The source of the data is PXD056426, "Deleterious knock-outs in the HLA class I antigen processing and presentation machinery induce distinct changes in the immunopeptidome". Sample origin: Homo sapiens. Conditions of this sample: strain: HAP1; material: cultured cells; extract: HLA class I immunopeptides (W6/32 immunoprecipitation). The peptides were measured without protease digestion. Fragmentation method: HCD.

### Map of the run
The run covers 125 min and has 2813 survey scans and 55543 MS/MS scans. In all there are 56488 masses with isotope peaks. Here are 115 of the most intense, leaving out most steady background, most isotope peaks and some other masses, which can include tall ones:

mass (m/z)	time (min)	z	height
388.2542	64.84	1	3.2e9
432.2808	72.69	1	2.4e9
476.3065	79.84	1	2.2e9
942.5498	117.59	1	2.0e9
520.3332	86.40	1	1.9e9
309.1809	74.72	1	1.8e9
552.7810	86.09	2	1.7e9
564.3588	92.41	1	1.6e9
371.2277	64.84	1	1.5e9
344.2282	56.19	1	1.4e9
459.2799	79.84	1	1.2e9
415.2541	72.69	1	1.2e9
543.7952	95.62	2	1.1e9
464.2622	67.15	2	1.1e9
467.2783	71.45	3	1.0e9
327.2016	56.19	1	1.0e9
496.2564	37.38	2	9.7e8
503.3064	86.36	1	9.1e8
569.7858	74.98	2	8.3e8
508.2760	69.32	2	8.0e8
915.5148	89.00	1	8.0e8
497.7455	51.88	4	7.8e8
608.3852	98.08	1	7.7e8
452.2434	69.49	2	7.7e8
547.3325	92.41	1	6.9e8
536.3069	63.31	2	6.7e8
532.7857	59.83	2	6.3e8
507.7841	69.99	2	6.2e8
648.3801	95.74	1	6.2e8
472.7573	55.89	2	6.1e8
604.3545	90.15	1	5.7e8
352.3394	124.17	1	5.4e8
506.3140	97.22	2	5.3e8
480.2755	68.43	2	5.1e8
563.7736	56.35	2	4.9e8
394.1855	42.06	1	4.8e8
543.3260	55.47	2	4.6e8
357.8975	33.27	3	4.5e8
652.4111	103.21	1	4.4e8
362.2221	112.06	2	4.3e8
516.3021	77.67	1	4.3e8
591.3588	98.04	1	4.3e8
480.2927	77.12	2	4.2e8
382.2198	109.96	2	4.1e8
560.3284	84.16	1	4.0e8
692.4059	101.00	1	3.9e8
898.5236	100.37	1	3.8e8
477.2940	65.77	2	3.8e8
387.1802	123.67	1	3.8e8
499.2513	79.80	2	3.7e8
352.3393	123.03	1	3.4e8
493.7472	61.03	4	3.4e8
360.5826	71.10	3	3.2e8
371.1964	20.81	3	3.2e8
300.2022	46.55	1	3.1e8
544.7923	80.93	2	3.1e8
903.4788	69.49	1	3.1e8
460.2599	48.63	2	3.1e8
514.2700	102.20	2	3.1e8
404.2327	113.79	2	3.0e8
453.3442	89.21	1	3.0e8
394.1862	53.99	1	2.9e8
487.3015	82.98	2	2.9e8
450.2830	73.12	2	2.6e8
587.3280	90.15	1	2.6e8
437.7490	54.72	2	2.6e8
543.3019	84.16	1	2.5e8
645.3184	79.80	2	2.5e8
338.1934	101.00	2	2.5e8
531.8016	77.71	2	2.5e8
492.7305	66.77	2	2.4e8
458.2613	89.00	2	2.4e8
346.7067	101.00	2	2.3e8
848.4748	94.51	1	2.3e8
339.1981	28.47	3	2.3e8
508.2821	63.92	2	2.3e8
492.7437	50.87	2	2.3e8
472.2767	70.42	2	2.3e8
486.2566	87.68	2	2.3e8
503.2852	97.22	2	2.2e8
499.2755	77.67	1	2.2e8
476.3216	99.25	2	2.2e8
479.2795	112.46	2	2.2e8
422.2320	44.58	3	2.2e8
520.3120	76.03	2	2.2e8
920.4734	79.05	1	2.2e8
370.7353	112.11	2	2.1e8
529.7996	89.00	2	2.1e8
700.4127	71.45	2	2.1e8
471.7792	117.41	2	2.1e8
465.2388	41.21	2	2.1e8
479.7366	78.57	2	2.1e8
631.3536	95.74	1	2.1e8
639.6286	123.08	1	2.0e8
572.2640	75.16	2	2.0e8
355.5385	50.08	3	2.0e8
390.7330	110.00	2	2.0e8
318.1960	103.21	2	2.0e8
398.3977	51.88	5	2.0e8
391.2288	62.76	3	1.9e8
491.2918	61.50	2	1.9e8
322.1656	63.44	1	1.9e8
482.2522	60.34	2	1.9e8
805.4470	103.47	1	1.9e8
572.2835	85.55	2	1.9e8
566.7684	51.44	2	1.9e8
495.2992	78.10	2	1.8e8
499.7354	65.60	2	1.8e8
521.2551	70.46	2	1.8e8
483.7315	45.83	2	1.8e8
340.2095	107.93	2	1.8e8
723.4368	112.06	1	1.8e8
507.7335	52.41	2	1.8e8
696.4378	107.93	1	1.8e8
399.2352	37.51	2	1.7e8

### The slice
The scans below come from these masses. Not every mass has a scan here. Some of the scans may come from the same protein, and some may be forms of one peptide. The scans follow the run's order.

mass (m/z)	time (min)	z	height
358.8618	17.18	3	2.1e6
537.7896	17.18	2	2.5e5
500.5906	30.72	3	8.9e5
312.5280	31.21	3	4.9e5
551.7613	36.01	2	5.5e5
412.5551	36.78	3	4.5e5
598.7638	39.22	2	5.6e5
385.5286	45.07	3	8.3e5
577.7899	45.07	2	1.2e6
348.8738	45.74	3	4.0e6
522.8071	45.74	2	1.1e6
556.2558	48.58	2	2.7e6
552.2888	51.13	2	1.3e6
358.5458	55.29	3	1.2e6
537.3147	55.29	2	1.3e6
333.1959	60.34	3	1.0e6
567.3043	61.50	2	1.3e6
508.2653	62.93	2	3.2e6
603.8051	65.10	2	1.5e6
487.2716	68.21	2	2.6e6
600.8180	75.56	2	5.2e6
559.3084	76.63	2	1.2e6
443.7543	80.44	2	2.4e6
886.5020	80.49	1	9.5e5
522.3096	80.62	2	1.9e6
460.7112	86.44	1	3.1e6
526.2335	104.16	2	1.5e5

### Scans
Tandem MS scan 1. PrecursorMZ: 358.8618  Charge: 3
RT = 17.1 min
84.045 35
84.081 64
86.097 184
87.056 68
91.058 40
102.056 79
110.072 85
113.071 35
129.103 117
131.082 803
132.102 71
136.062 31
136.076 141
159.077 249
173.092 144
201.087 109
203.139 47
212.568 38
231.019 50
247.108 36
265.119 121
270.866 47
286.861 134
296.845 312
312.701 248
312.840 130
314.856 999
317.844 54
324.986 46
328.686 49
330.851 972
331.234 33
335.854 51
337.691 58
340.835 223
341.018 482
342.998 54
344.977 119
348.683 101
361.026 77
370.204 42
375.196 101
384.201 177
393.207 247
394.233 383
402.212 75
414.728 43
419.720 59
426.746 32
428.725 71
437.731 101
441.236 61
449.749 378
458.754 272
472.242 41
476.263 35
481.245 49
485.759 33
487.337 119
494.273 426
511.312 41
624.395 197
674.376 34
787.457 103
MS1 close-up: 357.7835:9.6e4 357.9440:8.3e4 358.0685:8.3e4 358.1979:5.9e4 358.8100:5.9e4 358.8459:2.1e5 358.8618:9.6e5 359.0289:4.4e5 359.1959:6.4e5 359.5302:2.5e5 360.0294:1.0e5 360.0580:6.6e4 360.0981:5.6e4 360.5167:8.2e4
Assignment: SAEYHRKAL
Reliability: 99%
Could also be: n/a
Fragment matches: 84.045: E-H2O immonium | 84.081: K-NH3 immonium | 86.097: L/I immonium | 102.056: E immonium | 110.072: H immonium | 131.082: a2+ | 132.102: y1+ | 136.076: Y immonium | 159.077: b2+ | 203.139: y2+ | 312.701: y5++ | 331.234: y3+ | 394.233: y6++ | 449.749: y7-H2O++ | 458.754: y7++ | 472.242: b8++ | 485.759: y8-NH3++ | 487.337: y4+ | 494.273: y8++ | 624.395: y5+ | 787.457: y6+

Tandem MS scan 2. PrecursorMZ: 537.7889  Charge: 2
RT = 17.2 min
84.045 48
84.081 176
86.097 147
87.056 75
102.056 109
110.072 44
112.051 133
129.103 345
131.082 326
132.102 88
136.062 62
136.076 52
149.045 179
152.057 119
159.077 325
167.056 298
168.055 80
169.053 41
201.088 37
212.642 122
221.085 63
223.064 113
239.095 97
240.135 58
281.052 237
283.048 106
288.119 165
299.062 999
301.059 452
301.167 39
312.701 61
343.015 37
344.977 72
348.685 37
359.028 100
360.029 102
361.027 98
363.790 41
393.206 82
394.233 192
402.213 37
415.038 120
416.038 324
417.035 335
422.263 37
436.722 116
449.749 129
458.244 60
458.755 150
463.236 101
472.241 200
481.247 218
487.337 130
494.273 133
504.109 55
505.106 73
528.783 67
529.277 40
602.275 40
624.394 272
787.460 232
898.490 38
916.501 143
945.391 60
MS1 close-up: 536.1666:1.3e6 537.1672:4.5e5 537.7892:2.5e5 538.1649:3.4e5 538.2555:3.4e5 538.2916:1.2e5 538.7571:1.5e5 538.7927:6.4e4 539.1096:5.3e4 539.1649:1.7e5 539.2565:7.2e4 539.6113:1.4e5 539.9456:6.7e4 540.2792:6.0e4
The same neutral mass as scan 1, at another charge and at about the same time. Shared peaks include that scan's y1+, y4+, y5+, y5++, y6+, y6++, y7++ and y8++.
Assignment: SAEYHRKAL
Reliability: 99%
Could also be: n/a
Fragment matches: 84.045: E-H2O immonium | 84.081: K-NH3 immonium | 86.097: L/I immonium | 102.056: E immonium | 110.072: H immonium | 131.082: a2+ | 132.102: y1+ | 136.076: Y immonium | 159.077: b2+ | 288.119: b3+ | 312.701: y5++ | 394.233: y6++ | 422.263: internal-HRK | 436.722: b7++ | 449.749: y7-H2O++ | 458.755: y7++ | 463.236: b8-H2O++ | 472.241: b8++ | 487.337: y4+ | 494.273: y8++ | 528.783: precursor-H2O++ | 529.277: precursor-NH3++ | 624.394: y5+ | 787.460: y6+ | 898.490: y7-H2O+ | 916.501: y7+

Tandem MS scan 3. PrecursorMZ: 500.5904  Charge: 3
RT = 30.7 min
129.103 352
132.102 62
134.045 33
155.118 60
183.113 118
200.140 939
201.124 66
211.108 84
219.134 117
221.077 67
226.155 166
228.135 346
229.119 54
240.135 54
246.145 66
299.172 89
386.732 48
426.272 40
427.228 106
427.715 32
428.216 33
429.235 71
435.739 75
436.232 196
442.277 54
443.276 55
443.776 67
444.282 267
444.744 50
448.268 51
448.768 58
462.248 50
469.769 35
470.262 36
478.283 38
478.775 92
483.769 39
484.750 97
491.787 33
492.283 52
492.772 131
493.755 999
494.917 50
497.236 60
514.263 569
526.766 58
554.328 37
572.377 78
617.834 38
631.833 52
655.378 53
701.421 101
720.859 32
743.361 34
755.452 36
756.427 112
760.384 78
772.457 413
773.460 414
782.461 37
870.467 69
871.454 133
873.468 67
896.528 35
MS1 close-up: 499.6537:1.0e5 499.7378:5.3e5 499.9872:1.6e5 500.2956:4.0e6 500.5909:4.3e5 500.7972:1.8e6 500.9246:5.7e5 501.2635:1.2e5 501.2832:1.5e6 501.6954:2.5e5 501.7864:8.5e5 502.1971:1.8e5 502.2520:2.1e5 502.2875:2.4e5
Assignment: REIDERNRPLSD
Reliability: 90%
Could also be: n/a
Fragment matches: 134.045: y1+ | 221.077: y2+ | 429.235: y7++ | 484.750: y8-H2O++ | 493.755: y8++ | 494.917: precursor-NH3+++ | 497.236: b4-NH3+ | 514.263: b4+ | 526.766: b8-NH3++ | 631.833: b10-NH3++
Apparently also in the isolation window: NLAEKPKTV [z=2] - 219.134: y2+ | 228.135: b2+ | 299.172: b3+ | 428.216: b4+ | 444.282: y4+ | 572.377: y5+ | 701.421: y6+ | 772.457: y7+

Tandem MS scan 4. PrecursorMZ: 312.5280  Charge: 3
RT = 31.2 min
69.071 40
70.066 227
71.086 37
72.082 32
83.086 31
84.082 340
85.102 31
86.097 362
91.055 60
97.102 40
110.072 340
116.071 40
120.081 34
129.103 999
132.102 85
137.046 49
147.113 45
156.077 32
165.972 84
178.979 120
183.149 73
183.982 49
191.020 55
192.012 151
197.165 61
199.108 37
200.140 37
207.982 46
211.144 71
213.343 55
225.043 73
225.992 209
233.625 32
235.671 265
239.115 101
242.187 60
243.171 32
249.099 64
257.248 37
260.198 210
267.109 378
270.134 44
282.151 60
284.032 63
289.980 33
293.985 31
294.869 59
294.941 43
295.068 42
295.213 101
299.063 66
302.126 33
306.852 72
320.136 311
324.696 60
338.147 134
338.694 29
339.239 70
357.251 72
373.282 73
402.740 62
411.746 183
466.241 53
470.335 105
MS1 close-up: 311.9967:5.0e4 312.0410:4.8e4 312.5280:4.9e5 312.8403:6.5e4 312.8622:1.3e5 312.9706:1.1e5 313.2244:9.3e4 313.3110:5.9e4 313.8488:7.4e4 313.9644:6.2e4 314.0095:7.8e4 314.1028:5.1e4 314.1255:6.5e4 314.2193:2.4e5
Assignment: HEAKPLKL
Reliability: 95%
Could also be: n/a
Fragment matches: 70.066: P immonium | 84.082: K-NH3 immonium | 86.097: L/I immonium | 110.072: H immonium | 132.102: y1+ | 183.149: internal-PL-CO | 200.140: internal-AK | 211.144: internal-PL | 233.625: b4++ | 235.671: y4++ | 239.115: a2+ | 242.187: y2-H2O+ | 243.171: y2-NH3+ | 249.099: b2-H2O+ | 260.198: y2+ | 267.109: b2+ | 282.151: b5++ | 306.852: precursor-NH3+++ | 320.136: b3-H2O+ | 338.147: b3+ | 338.694: b6++ | 339.239: internal-KPL | 373.282: y3+ | 402.740: b7++ | 466.241: b4+ | 470.335: y4+

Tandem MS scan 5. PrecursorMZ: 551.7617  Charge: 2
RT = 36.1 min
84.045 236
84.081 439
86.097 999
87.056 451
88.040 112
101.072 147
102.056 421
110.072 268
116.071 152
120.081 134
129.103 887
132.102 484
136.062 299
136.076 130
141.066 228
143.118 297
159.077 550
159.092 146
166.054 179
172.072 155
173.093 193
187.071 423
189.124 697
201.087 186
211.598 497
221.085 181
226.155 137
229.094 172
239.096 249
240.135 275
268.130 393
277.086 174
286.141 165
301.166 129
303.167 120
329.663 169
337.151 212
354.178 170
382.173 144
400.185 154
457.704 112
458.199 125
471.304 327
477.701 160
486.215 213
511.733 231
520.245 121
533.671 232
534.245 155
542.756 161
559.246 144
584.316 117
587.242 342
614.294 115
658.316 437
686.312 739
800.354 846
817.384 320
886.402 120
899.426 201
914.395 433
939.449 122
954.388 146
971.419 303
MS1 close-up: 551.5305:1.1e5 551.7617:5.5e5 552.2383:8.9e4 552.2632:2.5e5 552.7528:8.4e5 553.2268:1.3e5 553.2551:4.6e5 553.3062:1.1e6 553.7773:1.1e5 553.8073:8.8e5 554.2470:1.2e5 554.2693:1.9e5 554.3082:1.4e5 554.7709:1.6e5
Assignment: GEDREVNNGL
Reliability: 99%
Could also be: n/a
Fragment matches: 84.045: E-H2O immonium | 86.097: L/I immonium | 87.056: N immonium | 88.040: D immonium | 102.056: E immonium | 132.102: y1+ | 159.077: a2+ | 172.072: internal-NG | 187.071: b2+ | 189.124: y2+ | 229.094: internal-NN | 286.141: y3-NH3+ | 303.167: y3+ | 400.185: y4-NH3+ | 457.704: b8++ | 458.199: b4+ | 477.701: b9-NH3++ | 486.215: b9++ | 542.756: precursor-H2O++ | 559.246: a5+ | 587.242: b5+ | 658.316: a6+ | 686.312: b6+ | 800.354: b7+ | 886.402: a8+ | 899.426: y8-NH3+ | 914.395: b8+ | 954.388: b9-NH3+ | 971.419: b9+

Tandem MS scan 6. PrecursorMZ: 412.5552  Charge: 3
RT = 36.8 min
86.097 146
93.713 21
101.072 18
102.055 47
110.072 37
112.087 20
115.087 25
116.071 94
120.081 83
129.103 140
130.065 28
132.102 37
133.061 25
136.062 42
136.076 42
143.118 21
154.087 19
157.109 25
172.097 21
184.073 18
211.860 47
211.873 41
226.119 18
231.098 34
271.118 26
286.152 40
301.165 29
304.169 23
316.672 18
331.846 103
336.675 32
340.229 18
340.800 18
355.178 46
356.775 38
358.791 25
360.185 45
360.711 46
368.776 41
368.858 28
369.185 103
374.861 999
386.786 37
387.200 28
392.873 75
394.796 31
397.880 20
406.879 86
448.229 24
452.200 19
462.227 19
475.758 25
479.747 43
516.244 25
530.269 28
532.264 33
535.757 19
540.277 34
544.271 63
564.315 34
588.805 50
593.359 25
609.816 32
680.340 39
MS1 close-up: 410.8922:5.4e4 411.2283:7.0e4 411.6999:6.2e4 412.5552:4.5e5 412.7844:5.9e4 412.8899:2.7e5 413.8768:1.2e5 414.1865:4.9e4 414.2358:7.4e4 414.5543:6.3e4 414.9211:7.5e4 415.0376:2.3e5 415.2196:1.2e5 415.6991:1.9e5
Assignment: RETERFREL
Reliability: 99%
Could also be: n/a
Fragment matches: 86.097: L/I immonium | 102.055: E immonium | 112.087: R-NH3 immonium | 120.081: F immonium | 132.102: y1+ | 286.152: b2+ | 336.675: b5++ | 360.711: y5++ | 369.185: b3-H2O+ | 387.200: b3+ | 406.879: precursor-NH3+++ | 475.758: y7++ | 479.747: b7-NH3++ | 516.244: b4+ | 540.277: y8++ | 544.271: b8-NH3++ | 564.315: y4+

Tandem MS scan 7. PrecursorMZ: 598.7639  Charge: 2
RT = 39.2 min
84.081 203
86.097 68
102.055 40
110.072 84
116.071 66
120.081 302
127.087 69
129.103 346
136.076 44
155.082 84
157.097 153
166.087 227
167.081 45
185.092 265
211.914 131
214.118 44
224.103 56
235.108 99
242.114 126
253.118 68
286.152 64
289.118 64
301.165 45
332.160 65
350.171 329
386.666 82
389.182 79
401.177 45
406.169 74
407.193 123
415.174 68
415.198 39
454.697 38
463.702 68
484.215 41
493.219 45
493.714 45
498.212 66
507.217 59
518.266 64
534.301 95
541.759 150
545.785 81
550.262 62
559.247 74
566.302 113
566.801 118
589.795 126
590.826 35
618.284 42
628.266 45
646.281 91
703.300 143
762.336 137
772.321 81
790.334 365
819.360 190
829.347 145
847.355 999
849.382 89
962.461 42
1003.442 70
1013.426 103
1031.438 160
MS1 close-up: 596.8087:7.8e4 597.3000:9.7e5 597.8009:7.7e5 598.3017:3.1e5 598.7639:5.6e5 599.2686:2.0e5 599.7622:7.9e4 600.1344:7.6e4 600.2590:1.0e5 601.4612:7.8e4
Assignment: REEGSSGSGPSF
Reliability: 99%
Could also be: n/a
Fragment matches: 102.055: E immonium | 120.081: F immonium | 127.087: internal-GP-CO | 155.082: internal-GP | 157.097: internal-PS-CO | 166.087: y1+ | 167.081: internal-PS-H2O | 185.092: internal-PS | 224.103: internal-SGP-H2O | 235.108: y2-H2O+ | 242.114: internal-SGP | 253.118: y2+ | 286.152: b2+ | 332.160: y3-H2O+ | 350.171: y3+ | 386.666: b8-H2O++ | 389.182: y4-H2O+ | 407.193: y4+ | 415.174: b9-H2O++ | 415.198: b3+ | 463.702: b10-H2O++ | 507.217: b11-H2O++ | 559.247: b5+ | 618.284: a6+ | 628.266: b6-H2O+ | 646.281: b6+ | 703.300: b7+ | 762.336: a8+ | 772.321: b8-H2O+ | 790.334: b8+ | 819.360: a9+ | 829.347: b9-H2O+ | 847.355: b9+ | 1003.442: a11+ | 1013.426: b11-H2O+ | 1031.438: b11+

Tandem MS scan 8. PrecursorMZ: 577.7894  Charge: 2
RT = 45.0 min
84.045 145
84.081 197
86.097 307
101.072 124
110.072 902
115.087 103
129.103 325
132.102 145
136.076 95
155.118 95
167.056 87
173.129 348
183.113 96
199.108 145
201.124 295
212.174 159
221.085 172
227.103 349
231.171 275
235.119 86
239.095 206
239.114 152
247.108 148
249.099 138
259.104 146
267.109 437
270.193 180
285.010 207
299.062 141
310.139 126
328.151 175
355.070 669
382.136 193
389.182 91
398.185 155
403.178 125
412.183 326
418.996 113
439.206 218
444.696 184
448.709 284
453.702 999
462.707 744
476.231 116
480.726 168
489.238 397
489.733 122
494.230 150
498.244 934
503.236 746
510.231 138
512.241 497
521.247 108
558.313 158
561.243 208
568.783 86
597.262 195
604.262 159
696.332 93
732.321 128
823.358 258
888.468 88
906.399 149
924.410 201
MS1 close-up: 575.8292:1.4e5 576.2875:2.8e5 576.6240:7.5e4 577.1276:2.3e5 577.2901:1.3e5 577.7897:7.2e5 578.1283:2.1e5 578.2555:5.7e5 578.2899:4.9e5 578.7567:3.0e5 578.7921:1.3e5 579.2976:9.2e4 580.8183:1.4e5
Assignment: HEDKSPETVL
Reliability: 99%
Could also be: n/a
Fragment matches: 84.045: E-H2O immonium | 84.081: K-NH3 immonium | 86.097: L/I immonium | 110.072: H immonium | 132.102: y1+ | 173.129: internal-TV-CO | 183.113: internal-TV-H2O | 199.108: internal-PE-CO | 201.124: internal-TV | 227.103: internal-PE | 231.171: y2+ | 239.114: a2+ | 249.099: b2-H2O+ | 267.109: b2+ | 310.139: internal-PET-H2O | 328.151: internal-PET | 382.136: b3+ | 403.178: b7-H2O++ | 412.183: b7++ | 453.702: b8-H2O++ | 462.707: b8++ | 503.236: b9-H2O++ | 510.231: b4+ | 512.241: b9++ | 558.313: y5+ | 568.783: precursor-H2O++ | 597.262: b5+ | 823.358: b7+ | 888.468: y8+ | 906.399: b8-H2O+ | 924.410: b8+

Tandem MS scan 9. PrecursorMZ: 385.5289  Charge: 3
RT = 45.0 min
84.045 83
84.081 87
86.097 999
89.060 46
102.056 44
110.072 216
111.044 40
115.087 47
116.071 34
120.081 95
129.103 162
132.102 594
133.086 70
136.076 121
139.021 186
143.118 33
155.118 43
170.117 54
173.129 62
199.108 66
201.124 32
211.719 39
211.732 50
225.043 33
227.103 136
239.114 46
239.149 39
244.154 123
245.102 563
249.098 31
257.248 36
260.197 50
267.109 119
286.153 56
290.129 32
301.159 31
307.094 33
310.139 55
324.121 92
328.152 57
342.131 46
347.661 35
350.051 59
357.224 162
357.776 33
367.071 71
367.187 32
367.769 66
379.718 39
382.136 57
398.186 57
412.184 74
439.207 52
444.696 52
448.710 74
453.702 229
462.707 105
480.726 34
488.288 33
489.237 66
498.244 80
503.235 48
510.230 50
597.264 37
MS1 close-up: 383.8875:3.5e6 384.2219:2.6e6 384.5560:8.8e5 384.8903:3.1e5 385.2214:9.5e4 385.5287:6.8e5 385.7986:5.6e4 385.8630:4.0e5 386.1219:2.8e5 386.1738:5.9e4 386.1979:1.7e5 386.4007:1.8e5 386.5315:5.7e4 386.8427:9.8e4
The same neutral mass as scan 8, at another charge and at about the same time. Recurring here: that scan's b2+, b3+, b4+, b5+, b7++, b8++ and y1+.
Assignment: HEDKSPETVL
Reliability: 99%
Could also be: n/a
Fragment matches: 84.045: E-H2O immonium | 84.081: K-NH3 immonium | 86.097: L/I immonium | 102.056: E immonium | 110.072: H immonium | 132.102: y1+ | 173.129: internal-TV-CO | 199.108: internal-PE-CO | 201.124: internal-TV | 227.103: internal-PE | 239.114: a2+ | 249.098: b2-H2O+ | 267.109: b2+ | 290.129: b5-H2O++ | 310.139: internal-PET-H2O | 328.152: internal-PET | 347.661: b6++ | 382.136: b3+ | 412.184: b7++ | 453.702: b8-H2O++ | 462.707: b8++ | 503.235: b9-H2O++ | 510.230: b4+ | 597.264: b5+

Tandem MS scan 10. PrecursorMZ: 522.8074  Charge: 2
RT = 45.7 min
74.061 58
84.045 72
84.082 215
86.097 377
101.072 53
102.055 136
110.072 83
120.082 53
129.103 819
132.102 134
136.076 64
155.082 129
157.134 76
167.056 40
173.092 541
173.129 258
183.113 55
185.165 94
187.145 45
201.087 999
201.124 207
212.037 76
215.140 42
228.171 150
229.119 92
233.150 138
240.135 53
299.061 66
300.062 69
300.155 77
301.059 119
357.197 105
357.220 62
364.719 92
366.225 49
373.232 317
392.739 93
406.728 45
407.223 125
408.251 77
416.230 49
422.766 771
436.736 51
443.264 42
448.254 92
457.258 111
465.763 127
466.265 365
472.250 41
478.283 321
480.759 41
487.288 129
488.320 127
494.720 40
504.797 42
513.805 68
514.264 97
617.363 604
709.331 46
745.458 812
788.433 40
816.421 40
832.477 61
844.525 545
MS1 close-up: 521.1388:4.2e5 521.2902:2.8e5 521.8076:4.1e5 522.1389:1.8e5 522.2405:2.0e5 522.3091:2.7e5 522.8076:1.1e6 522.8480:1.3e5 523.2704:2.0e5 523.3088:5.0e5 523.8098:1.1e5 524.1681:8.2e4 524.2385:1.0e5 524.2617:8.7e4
Assignment: AEVKERVTL
Reliability: 99%
Could also be: n/a
Fragment matches: 74.061: T immonium | 84.045: E-H2O immonium | 84.082: K-NH3 immonium | 86.097: L/I immonium | 102.055: E immonium | 132.102: y1+ | 173.092: a2+ | 173.129: internal-VT-CO | 183.113: internal-VT-H2O | 201.087: b2+ | 201.124: internal-VT | 215.140: y2-H2O+ | 228.171: internal-VK | 229.119: internal-EV | 233.150: y2+ | 300.155: b3+ | 357.197: b6++ | 364.719: y6-NH3++ | 373.232: y6++ | 422.766: y7++ | 448.254: b8-H2O++ | 457.258: b8++ | 478.283: y8-H2O++ | 487.288: y8++ | 488.320: y4+ | 513.805: precursor-H2O++ | 617.363: y5+ | 745.458: y6+ | 844.525: y7+

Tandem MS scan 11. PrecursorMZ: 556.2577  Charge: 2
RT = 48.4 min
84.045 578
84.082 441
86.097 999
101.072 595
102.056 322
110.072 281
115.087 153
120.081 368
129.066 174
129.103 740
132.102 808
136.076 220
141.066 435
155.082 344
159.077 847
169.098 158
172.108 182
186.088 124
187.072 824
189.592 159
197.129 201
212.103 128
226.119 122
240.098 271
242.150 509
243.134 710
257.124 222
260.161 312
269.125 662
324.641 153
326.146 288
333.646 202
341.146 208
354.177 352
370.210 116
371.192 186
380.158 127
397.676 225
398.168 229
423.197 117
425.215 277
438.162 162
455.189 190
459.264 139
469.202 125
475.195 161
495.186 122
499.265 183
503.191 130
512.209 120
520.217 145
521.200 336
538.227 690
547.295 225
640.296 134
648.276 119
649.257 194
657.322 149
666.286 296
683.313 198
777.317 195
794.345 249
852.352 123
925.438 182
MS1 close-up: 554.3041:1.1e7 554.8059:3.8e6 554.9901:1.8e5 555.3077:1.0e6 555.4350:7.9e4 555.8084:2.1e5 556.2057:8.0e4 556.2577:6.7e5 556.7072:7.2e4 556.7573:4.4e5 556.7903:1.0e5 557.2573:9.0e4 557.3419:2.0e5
Assignment: GEPGNGPDQQL
Reliability: 99%
Could also be: n/a
Fragment matches: 84.045: E-H2O immonium | 86.097: L/I immonium | 101.072: Q immonium | 102.056: E immonium | 132.102: y1+ | 159.077: a2+ | 187.072: b2+ | 242.150: y2-H2O+ | 243.134: y2-NH3+ | 260.161: y2+ | 269.125: internal-PGN | 326.146: internal-PGNG | 341.146: b4+ | 370.210: y3-H2O+ | 371.192: y3-NH3+ | 398.168: internal-EPGN | 423.197: internal-PGNGP | 438.162: b5-NH3+ | 455.189: b5+ | 469.202: internal-PDQQ | 495.186: b6-NH3+ | 512.209: b6+ | 538.227: internal-PGNGPD | 640.296: y6-NH3+ | 657.322: y6+ | 852.352: b9+ | 925.438: y9+

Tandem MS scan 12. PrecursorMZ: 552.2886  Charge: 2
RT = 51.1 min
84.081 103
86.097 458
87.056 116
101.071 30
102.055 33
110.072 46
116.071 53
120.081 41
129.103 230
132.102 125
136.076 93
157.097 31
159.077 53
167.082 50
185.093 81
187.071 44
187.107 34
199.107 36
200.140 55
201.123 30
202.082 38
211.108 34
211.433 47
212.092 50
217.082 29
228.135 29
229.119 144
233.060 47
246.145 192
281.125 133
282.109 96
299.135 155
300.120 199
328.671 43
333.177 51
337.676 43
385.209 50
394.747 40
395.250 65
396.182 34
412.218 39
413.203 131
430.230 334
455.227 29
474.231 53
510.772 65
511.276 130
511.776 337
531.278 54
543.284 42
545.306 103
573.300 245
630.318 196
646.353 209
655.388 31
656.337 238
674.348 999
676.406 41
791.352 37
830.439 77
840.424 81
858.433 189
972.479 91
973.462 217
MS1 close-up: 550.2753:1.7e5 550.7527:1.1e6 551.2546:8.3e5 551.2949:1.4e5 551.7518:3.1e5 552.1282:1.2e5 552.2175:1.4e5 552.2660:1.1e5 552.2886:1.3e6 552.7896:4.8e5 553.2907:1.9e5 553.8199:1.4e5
Assignment: RETSVTPSNL
Reliability: 99%
Could also be: n/a
Fragment matches: 86.097: L/I immonium | 87.056: N immonium | 102.055: E immonium | 132.102: y1+ | 157.097: internal-PS-CO | 167.082: internal-PS-H2O | 185.093: internal-PS | 187.107: internal-SV | 199.107: internal-TP | 201.123: internal-VT | 202.082: internal-SN | 228.135: y2-H2O+ | 229.119: y2-NH3+ | 246.145: y2+ | 281.125: internal-PSN-H2O | 299.135: internal-PSN | 328.671: b6-H2O++ | 333.177: y3+ | 337.676: b6++ | 385.209: internal-SVTP | 412.218: y4-H2O+ | 413.203: y4-NH3+ | 430.230: y4+ | 474.231: b4+ | 531.278: y5+ | 543.284: precursor-H2O++ | 545.306: a5+ | 573.300: b5+ | 646.353: a6+ | 656.337: b6-H2O+ | 674.348: b6+ | 830.439: a8+ | 840.424: b8-H2O+ | 858.433: b8+ | 972.479: b9+

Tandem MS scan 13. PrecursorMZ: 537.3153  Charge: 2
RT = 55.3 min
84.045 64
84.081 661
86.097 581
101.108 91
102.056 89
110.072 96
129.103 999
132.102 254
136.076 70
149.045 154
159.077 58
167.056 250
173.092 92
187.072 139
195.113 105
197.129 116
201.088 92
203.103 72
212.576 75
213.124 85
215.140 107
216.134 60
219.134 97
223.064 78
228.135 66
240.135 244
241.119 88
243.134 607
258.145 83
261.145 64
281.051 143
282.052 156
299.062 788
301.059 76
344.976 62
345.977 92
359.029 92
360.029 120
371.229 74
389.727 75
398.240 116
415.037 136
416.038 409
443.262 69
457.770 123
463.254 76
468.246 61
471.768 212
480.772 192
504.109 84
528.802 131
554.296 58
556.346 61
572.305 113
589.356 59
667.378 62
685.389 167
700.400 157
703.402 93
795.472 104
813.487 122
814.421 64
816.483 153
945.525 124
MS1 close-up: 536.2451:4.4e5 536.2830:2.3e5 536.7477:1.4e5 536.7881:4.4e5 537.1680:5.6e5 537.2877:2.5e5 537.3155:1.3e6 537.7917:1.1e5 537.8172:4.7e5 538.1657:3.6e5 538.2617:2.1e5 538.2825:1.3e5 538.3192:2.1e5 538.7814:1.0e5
Assignment: KELNSKLEL
Reliability: 99%
Could also be: n/a
Fragment matches: 84.045: E-H2O immonium | 84.081: K-NH3 immonium | 86.097: L/I immonium | 101.108: a1+ | 102.056: E immonium | 132.102: y1+ | 240.135: b2-H2O+ | 241.119: b2-NH3+ | 243.134: y2-H2O+ | 258.145: b2+ | 261.145: y2+ | 371.229: b3+ | 398.240: b7-H2O++ | 443.262: internal-LNSK | 463.254: b8-NH3++ | 468.246: b4-NH3+ | 471.768: b8++ | 528.802: precursor-NH3++ | 554.296: b5-H2O+ | 572.305: b5+ | 589.356: y5+ | 685.389: y6-H2O+ | 700.400: b6+ | 703.402: y6+ | 795.472: b7-H2O+ | 813.487: b7+ | 816.483: y7+ | 945.525: y8+

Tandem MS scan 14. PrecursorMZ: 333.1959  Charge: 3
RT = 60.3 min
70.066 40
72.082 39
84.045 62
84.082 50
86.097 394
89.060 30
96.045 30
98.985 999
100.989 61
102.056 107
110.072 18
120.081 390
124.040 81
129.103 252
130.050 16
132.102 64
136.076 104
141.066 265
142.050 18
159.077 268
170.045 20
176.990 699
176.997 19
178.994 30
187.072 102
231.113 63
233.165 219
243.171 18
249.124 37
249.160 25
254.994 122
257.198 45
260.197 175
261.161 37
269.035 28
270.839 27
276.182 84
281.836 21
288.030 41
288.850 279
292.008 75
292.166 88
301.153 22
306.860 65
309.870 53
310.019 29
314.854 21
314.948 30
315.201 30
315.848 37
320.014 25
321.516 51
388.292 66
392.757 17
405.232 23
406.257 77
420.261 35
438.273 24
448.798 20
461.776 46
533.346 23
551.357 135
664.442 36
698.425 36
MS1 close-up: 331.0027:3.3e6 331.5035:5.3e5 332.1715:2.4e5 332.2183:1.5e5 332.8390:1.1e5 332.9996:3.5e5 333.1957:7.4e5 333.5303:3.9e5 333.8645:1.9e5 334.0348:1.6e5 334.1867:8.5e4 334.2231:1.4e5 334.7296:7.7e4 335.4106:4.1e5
Assignment: GEFLYKKL
Reliability: 99%
Could also be: n/a
Fragment matches: 84.045: E-H2O immonium | 84.082: K-NH3 immonium | 86.097: L/I immonium | 102.056: E immonium | 120.081: F immonium | 132.102: y1+ | 136.076: Y immonium | 159.077: a2+ | 187.072: b2+ | 243.171: y2-NH3+ | 260.197: y2+ | 276.182: y4++ | 388.292: y3+ | 406.257: y6++ | 420.261: internal-YKK | 461.776: y7-H2O++ | 533.346: y4-H2O+ | 551.357: y4+ | 664.442: y5+

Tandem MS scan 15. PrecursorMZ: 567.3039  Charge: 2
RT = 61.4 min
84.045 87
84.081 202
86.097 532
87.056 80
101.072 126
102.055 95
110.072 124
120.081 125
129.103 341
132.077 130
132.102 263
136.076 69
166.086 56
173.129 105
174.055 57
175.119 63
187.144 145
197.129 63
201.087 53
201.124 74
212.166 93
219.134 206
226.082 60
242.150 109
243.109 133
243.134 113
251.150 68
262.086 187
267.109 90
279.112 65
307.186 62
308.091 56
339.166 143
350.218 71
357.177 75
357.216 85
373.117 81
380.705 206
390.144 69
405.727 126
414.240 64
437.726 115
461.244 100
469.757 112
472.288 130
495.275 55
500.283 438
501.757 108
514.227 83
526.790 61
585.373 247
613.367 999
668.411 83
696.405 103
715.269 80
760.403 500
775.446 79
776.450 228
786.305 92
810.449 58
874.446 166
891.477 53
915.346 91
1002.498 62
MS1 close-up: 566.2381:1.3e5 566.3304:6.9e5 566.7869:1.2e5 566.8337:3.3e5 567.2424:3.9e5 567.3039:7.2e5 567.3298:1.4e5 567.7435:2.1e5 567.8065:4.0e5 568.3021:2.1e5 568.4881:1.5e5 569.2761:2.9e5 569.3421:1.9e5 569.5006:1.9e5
Assignment: RETIIM[Oxidation]NQI
Reliability: 99%
Could also be: n/a
Fragment matches: 84.045: E-H2O immonium | 86.097: L/I immonium | 87.056: N immonium | 101.072: Q immonium | 102.055: E immonium | 132.102: y1+ | 242.150: y2-H2O+ | 243.109: internal-NQ | 243.134: y2-NH3+ | 262.086: internal-M[Oxidation]N | 307.186: b5++ | 357.177: y3-NH3+ | 380.705: b6++ | 390.144: internal-M[Oxidation]NQ | 437.726: b7++ | 472.288: a4+ | 500.283: b4+ | 501.757: b8++ | 585.373: a5+ | 613.367: b5+ | 696.405: b6-CH4SO+ | 760.403: b6+ | 810.449: b7-CH4SO+ | 874.446: b7+ | 1002.498: b8+

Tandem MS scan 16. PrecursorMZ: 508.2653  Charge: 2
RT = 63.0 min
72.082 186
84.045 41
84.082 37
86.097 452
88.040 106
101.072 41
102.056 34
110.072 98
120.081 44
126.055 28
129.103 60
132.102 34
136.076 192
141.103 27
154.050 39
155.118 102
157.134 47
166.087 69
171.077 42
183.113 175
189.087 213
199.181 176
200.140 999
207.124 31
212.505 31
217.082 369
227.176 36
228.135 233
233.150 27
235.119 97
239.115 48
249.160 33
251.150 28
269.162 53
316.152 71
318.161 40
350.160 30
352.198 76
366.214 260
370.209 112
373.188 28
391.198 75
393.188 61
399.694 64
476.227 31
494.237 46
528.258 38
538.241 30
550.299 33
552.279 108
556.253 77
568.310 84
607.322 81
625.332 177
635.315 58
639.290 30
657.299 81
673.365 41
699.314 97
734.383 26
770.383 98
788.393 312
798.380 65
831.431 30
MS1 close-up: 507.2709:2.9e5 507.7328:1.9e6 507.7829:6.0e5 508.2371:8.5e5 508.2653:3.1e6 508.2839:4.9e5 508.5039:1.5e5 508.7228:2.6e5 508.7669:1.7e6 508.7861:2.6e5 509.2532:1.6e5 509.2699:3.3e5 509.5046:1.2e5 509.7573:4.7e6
Assignment: NLYGPTHTL
Reliability: 99%
Could also be: n/a
Fragment matches: 86.097: L/I immonium | 110.072: H immonium | 132.102: y1+ | 136.076: Y immonium | 200.140: a2+ | 228.135: b2+ | 233.150: y2+ | 239.115: internal-TH | 352.198: y3-H2O+ | 370.209: y3+ | 373.188: b3-H2O+ | 391.198: b3+ | 393.188: internal-GPTH | 550.299: y5-H2O+ | 568.310: y5+ | 607.322: y6-H2O+ | 625.332: y6+ | 770.383: y7-H2O+ | 788.393: y7+
Apparently also in the isolation window: SEVM[Oxidation]GEPHL [z=2] - 217.082: b2+ | 269.162: y2+ | 316.152: b3+ | 366.214: y3+ | 552.279: y5+ | 699.314: y6+ | 798.380: y7+

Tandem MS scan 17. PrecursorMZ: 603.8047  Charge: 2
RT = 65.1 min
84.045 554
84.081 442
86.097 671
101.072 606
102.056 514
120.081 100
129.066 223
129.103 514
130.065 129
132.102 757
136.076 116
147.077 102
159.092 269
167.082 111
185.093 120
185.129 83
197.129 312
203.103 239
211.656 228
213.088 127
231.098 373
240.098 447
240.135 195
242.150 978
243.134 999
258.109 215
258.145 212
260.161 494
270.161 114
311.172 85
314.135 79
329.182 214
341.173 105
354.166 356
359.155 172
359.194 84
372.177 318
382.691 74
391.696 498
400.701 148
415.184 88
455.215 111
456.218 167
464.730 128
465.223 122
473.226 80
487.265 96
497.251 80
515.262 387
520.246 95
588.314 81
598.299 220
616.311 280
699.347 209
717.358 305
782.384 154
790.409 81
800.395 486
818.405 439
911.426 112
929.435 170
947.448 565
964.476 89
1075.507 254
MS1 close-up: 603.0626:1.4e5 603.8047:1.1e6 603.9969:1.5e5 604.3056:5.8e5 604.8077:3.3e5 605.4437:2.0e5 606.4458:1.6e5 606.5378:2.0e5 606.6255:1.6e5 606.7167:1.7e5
Assignment: KEAWTTTEQL
Reliability: 99%
Could also be: n/a
Fragment matches: 84.045: E-H2O immonium | 84.081: K-NH3 immonium | 86.097: L/I immonium | 101.072: Q immonium | 102.056: E immonium | 132.102: y1+ | 159.092: W immonium | 185.093: internal-TT-H2O | 203.103: internal-TT | 213.088: internal-TE-H2O | 231.098: internal-TE | 240.098: internal-EQ-H2O | 240.135: b2-H2O+ | 242.150: y2-H2O+ | 243.134: y2-NH3+ | 258.109: internal-EQ | 258.145: b2+ | 260.161: y2+ | 311.172: b3-H2O+ | 329.182: b3+ | 359.155: internal-TEQ | 372.177: y3-NH3+ | 400.701: b7-H2O++ | 465.223: b8-H2O++ | 473.226: y4-NH3+ | 487.265: a4+ | 497.251: b4-H2O+ | 515.262: b4+ | 588.314: a5+ | 598.299: b5-H2O+ | 616.311: b5+ | 699.347: b6-H2O+ | 717.358: b6+ | 790.409: a7+ | 800.395: b7-H2O+ | 818.405: b7+ | 929.435: b8-H2O+ | 947.448: b8+ | 1075.507: b9+

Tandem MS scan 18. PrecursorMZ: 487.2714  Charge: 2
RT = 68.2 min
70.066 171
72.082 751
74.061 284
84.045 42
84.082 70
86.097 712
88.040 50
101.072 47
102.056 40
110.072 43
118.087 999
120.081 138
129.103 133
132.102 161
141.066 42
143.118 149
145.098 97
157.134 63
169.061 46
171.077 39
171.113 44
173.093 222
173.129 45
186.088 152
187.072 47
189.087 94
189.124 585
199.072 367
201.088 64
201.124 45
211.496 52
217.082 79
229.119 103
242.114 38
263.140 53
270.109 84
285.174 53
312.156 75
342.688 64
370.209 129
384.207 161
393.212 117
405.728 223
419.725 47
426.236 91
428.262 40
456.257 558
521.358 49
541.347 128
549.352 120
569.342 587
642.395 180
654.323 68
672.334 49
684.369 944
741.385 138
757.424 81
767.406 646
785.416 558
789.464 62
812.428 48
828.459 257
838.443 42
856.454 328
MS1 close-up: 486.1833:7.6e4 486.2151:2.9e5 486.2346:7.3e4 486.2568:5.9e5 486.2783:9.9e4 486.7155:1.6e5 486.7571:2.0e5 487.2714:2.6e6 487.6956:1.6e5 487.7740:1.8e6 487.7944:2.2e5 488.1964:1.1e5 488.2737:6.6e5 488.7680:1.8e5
Assignment: REGLIDTAV
Reliability: 99%
Could also be: n/a
Fragment matches: 72.082: V immonium | 74.061: T immonium | 84.045: E-H2O immonium | 86.097: L/I immonium | 88.040: D immonium | 102.056: E immonium | 118.087: y1+ | 145.098: internal-TA-CO | 169.061: internal-EG-H2O | 171.113: y2-H2O+ | 173.093: internal-TA | 187.072: internal-EG | 189.087: internal-DT-CO | 189.124: y2+ | 199.072: internal-DT-H2O | 201.124: internal-ID-CO | 217.082: internal-DT | 229.119: internal-ID | 285.174: b5++ | 342.688: b6++ | 384.207: b7-H2O++ | 393.212: b7++ | 419.725: b8-H2O++ | 428.262: a4+ | 456.257: b4+ | 541.347: a5+ | 569.342: b5+ | 684.369: b6+ | 757.424: a7+ | 767.406: b7-H2O+ | 785.416: b7+ | 828.459: a8+ | 838.443: b8-H2O+ | 856.454: b8+

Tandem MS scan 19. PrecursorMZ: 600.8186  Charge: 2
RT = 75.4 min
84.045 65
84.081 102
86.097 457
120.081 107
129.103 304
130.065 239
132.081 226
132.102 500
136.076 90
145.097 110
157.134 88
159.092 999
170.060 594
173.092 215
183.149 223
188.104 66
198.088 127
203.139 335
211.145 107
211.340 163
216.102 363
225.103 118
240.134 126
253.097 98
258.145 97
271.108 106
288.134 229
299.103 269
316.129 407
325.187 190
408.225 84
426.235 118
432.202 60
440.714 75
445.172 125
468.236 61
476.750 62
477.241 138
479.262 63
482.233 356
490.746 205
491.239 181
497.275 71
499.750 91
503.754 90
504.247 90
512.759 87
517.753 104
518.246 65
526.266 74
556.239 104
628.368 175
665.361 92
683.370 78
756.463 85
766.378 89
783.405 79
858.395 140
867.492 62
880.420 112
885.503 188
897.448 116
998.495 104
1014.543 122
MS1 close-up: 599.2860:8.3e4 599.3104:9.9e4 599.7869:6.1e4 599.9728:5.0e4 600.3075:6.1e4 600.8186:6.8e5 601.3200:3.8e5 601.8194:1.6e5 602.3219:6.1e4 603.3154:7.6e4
Assignment: WEEKPINTAL
Reliability: 99%
Could also be: n/a
Fragment matches: 84.045: E-H2O immonium | 84.081: K-NH3 immonium | 86.097: L/I immonium | 132.102: y1+ | 145.097: internal-TA-CO | 159.092: W immonium | 173.092: internal-TA | 183.149: internal-PI-CO | 203.139: y2+ | 211.145: internal-PI | 240.134: internal-EK-H2O | 258.145: internal-EK | 288.134: a2+ | 316.129: b2+ | 325.187: internal-PIN | 426.235: internal-PINT | 440.714: b7-NH3++ | 445.172: b3+ | 490.746: b8-H2O++ | 491.239: b8-NH3++ | 497.275: internal-PINTA | 499.750: b8++ | 526.266: b9-H2O++ | 556.239: b4-NH3+ | 628.368: y6+ | 756.463: y7+ | 766.378: b6-NH3+ | 783.405: b6+ | 867.492: y8-H2O+ | 880.420: b7-NH3+ | 885.503: y8+ | 897.448: b7+ | 998.495: b8+ | 1014.543: y9+

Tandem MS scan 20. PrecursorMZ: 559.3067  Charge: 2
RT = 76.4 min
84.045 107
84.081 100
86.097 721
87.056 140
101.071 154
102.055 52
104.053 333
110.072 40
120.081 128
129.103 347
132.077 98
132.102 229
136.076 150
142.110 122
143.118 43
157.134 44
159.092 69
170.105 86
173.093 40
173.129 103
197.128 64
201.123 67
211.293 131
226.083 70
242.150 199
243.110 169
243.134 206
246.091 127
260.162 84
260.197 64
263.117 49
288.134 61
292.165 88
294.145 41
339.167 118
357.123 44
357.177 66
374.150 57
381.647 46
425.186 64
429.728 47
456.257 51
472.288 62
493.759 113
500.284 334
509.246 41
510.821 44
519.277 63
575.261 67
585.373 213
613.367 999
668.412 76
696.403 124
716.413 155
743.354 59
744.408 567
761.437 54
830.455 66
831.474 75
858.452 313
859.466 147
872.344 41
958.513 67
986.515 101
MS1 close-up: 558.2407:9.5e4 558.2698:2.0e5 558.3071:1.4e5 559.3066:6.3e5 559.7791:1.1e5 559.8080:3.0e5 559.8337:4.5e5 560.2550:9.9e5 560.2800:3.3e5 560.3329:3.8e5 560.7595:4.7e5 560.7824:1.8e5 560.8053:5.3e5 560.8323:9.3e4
Against scan 15, the neutral mass is about 15.99 Da lighter. Recurring here: that scan's b4+, b5+ and y1+. Shifted by that mass, divided by the ion's charge: that scan's b6+ to 744.408, b7+ to 858.452, b7++ to 429.728, b8+ to 986.515, b8++ to 493.759.
Assignment: RETIIMNQI
Reliability: 99%
Could also be: n/a
Fragment matches: 84.045: E-H2O immonium | 86.097: L/I immonium | 87.056: N immonium | 101.071: Q immonium | 102.055: E immonium | 104.053: M immonium | 132.102: y1+ | 242.150: y2-H2O+ | 243.110: internal-NQ | 243.134: y2-NH3+ | 246.091: internal-MN | 260.162: y2+ | 357.177: y3-NH3+ | 374.150: internal-MNQ | 429.728: b7++ | 472.288: a4+ | 493.759: b8++ | 500.284: b4+ | 585.373: a5+ | 613.367: b5+ | 716.413: a6+ | 744.408: b6+ | 830.455: a7+ | 858.452: b7+ | 958.513: a8+ | 986.515: b8+

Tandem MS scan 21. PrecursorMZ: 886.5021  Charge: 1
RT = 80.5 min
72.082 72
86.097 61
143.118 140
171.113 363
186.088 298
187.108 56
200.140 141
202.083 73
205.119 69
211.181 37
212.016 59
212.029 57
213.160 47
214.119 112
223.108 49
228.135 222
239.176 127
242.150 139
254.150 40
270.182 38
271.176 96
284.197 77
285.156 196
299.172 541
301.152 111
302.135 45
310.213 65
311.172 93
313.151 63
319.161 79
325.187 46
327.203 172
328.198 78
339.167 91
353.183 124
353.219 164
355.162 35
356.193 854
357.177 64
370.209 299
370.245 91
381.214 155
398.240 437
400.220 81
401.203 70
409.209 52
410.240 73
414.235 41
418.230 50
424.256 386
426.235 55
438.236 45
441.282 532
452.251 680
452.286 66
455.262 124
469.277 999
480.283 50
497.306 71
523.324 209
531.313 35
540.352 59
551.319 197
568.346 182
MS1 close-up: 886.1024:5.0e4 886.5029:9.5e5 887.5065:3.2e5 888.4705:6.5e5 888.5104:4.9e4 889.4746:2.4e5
Assignment: AVANIVNSV
Reliability: 95%
Could also be: n/a
Fragment matches: 72.082: V immonium | 86.097: L/I immonium | 143.118: a2+ | 171.113: b2+ | 186.088: internal-AN | 187.108: y2-H2O+ | 200.140: internal-NI-CO | 202.083: internal-NS | 205.119: y2+ | 213.160: internal-IV | 214.119: internal-VN | 228.135: internal-NI | 242.150: b3+ | 285.156: internal-VAN | 299.172: internal-ANI | 301.152: y3-H2O+ | 319.161: y3+ | 327.203: internal-NIV | 328.198: a4+ | 339.167: b4-NH3+ | 356.193: b4+ | 398.240: internal-VANI | 400.220: y4-H2O+ | 401.203: y4-NH3+ | 414.235: internal-IVNS | 418.230: y4+ | 441.282: a5+ | 452.251: b5-NH3+ | 469.277: b5+ | 531.313: y5+ | 540.352: a6+ | 551.319: b6-NH3+ | 568.346: b6+

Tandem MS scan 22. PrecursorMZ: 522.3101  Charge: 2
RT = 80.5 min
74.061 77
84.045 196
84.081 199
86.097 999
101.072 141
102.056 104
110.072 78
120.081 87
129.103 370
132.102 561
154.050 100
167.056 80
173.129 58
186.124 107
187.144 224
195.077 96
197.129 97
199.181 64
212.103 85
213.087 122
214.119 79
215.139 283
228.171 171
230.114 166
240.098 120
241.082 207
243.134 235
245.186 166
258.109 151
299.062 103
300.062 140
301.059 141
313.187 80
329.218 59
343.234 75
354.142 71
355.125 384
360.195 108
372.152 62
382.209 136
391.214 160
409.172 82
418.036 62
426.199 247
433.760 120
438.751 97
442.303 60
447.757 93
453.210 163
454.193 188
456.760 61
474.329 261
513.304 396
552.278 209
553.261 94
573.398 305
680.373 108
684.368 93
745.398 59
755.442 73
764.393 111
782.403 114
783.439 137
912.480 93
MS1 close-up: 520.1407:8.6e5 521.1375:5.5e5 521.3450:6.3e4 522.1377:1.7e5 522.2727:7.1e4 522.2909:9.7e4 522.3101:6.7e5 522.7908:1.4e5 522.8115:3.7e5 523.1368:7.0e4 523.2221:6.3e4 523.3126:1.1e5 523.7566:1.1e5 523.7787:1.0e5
Assignment: QENVVKTLL
Reliability: 99%
Could also be: n/a
Fragment matches: 74.061: T immonium | 84.045: E-H2O immonium | 84.081: K-NH3 immonium | 86.097: L/I immonium | 101.072: a1+ | 102.056: E immonium | 132.102: y1+ | 186.124: internal-NV-CO | 187.144: internal-TL-CO | 197.129: internal-TL-H2O | 214.119: internal-NV | 215.139: internal-TL | 228.171: internal-VK | 230.114: a2+ | 240.098: b2-H2O+ | 241.082: b2-NH3+ | 245.186: y2+ | 258.109: b2+ | 313.187: internal-NVV | 329.218: internal-VKT | 343.234: internal-KTL | 354.142: b3-H2O+ | 355.125: b3-NH3+ | 372.152: b3+ | 391.214: b7-H2O++ | 442.303: internal-VKTL | 447.757: b8-H2O++ | 453.210: b4-H2O+ | 454.193: b4-NH3+ | 456.760: b8++ | 474.329: y4+ | 513.304: precursor-H2O++ | 552.278: b5-H2O+ | 553.261: b5-NH3+ | 573.398: y5+ | 680.373: b6-H2O+ | 782.403: b7-NH3+

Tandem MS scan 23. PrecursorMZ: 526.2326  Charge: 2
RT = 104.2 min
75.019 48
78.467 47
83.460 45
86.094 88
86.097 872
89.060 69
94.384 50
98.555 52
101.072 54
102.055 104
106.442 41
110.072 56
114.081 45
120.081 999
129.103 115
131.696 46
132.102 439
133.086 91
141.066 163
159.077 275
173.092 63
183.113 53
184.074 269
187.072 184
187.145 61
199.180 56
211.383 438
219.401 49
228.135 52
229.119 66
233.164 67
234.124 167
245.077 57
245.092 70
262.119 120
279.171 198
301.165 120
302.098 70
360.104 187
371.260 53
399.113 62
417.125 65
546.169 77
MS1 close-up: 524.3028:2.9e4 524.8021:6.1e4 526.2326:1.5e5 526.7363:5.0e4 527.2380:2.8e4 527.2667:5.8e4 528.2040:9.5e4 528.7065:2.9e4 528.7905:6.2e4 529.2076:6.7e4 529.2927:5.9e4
Assignment: GEDDEINFL
Reliability: 99%
Could also be: n/a
Fragment matches: 86.097: L/I immonium | 102.055: E immonium | 120.081: F immonium | 132.102: y1+ | 159.077: a2+ | 187.072: b2+ | 228.135: internal-IN | 234.124: internal-NF-CO | 245.077: internal-ED | 262.119: internal-NF | 279.171: y2+ | 302.098: b3+ | 360.104: internal-EDD | 399.113: b4-H2O+ | 417.125: b4+ | 546.169: b5+

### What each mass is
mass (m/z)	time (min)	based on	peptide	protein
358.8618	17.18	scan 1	SAEYHRKAL	MORF4L2
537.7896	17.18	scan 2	SAEYHRKAL	MORF4L2
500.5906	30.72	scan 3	REIDERNRPLSD	SF3B1
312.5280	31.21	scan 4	HEAKPLKL	GORASP2
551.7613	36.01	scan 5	GEDREVNNGL	USP25
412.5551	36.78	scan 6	RETERFREL	SEC16A
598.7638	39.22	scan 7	REEGSSGSGPSF	CDC25C
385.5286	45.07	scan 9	HEDKSPETVL	USP25
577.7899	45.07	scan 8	HEDKSPETVL	USP25
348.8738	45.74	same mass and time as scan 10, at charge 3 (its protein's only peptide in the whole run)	AEVKERVTL	EIF2B5 (rests on one peptide)
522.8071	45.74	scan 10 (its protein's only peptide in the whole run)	AEVKERVTL	EIF2B5 (rests on one peptide)
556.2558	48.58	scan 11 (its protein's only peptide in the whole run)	GEPGNGPDQQL	ATXN7L3B (rests on one peptide)
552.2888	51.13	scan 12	RETSVTPSNL	GORASP2
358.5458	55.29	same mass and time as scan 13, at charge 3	KELNSKLEL	STAG2
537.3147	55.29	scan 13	KELNSKLEL	STAG2
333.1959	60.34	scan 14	GEFLYKKL	STAG2
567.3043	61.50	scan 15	RETIIM[Oxidation]NQI	PPP2R1B
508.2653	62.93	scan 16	NLYGPTHTL	DPP10
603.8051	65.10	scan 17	KEAWTTTEQL	PIK3C2A
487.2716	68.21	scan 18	REGLIDTAV	POLR2A
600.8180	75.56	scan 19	WEEKPINTAL	CDK5RAP2
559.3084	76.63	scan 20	RETIIMNQI	PPP2R1B
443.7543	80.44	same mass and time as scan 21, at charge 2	AVANIVNSV	AIFM2
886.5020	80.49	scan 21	AVANIVNSV	AIFM2
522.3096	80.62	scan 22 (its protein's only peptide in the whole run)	QENVVKTLL	CCNE1 (rests on one peptide)
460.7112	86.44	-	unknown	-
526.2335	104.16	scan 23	GEDDEINFL	CDK5RAP2

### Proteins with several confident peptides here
- Scans 4 and 12: 2 peptides of Golgi reassembly-stacking protein 2 (GORASP2, Q9H8Y8). These scans cover residues 80-89 and 156-163 of its 452 residues.
- Scans 5, 8 and 9: 2 peptides of Ubiquitin carboxyl-terminal hydrolase 25 (USP25, Q9UHP3). These scans cover residues 768-777 and 946-955 of its 1055 residues.
- Scans 13 and 14: 2 peptides of Cohesin subunit SA-2 (STAG2, Q8N3U4). These scans cover residues 358-366 and 429-436 of its 1231 residues.
- Scans 19 and 23: 2 peptides of CDK5 regulatory subunit-associated protein 2 (CDK5RAP2, Q96SN8). These scans cover residues 716-724 and 894-903 of its 1893 residues.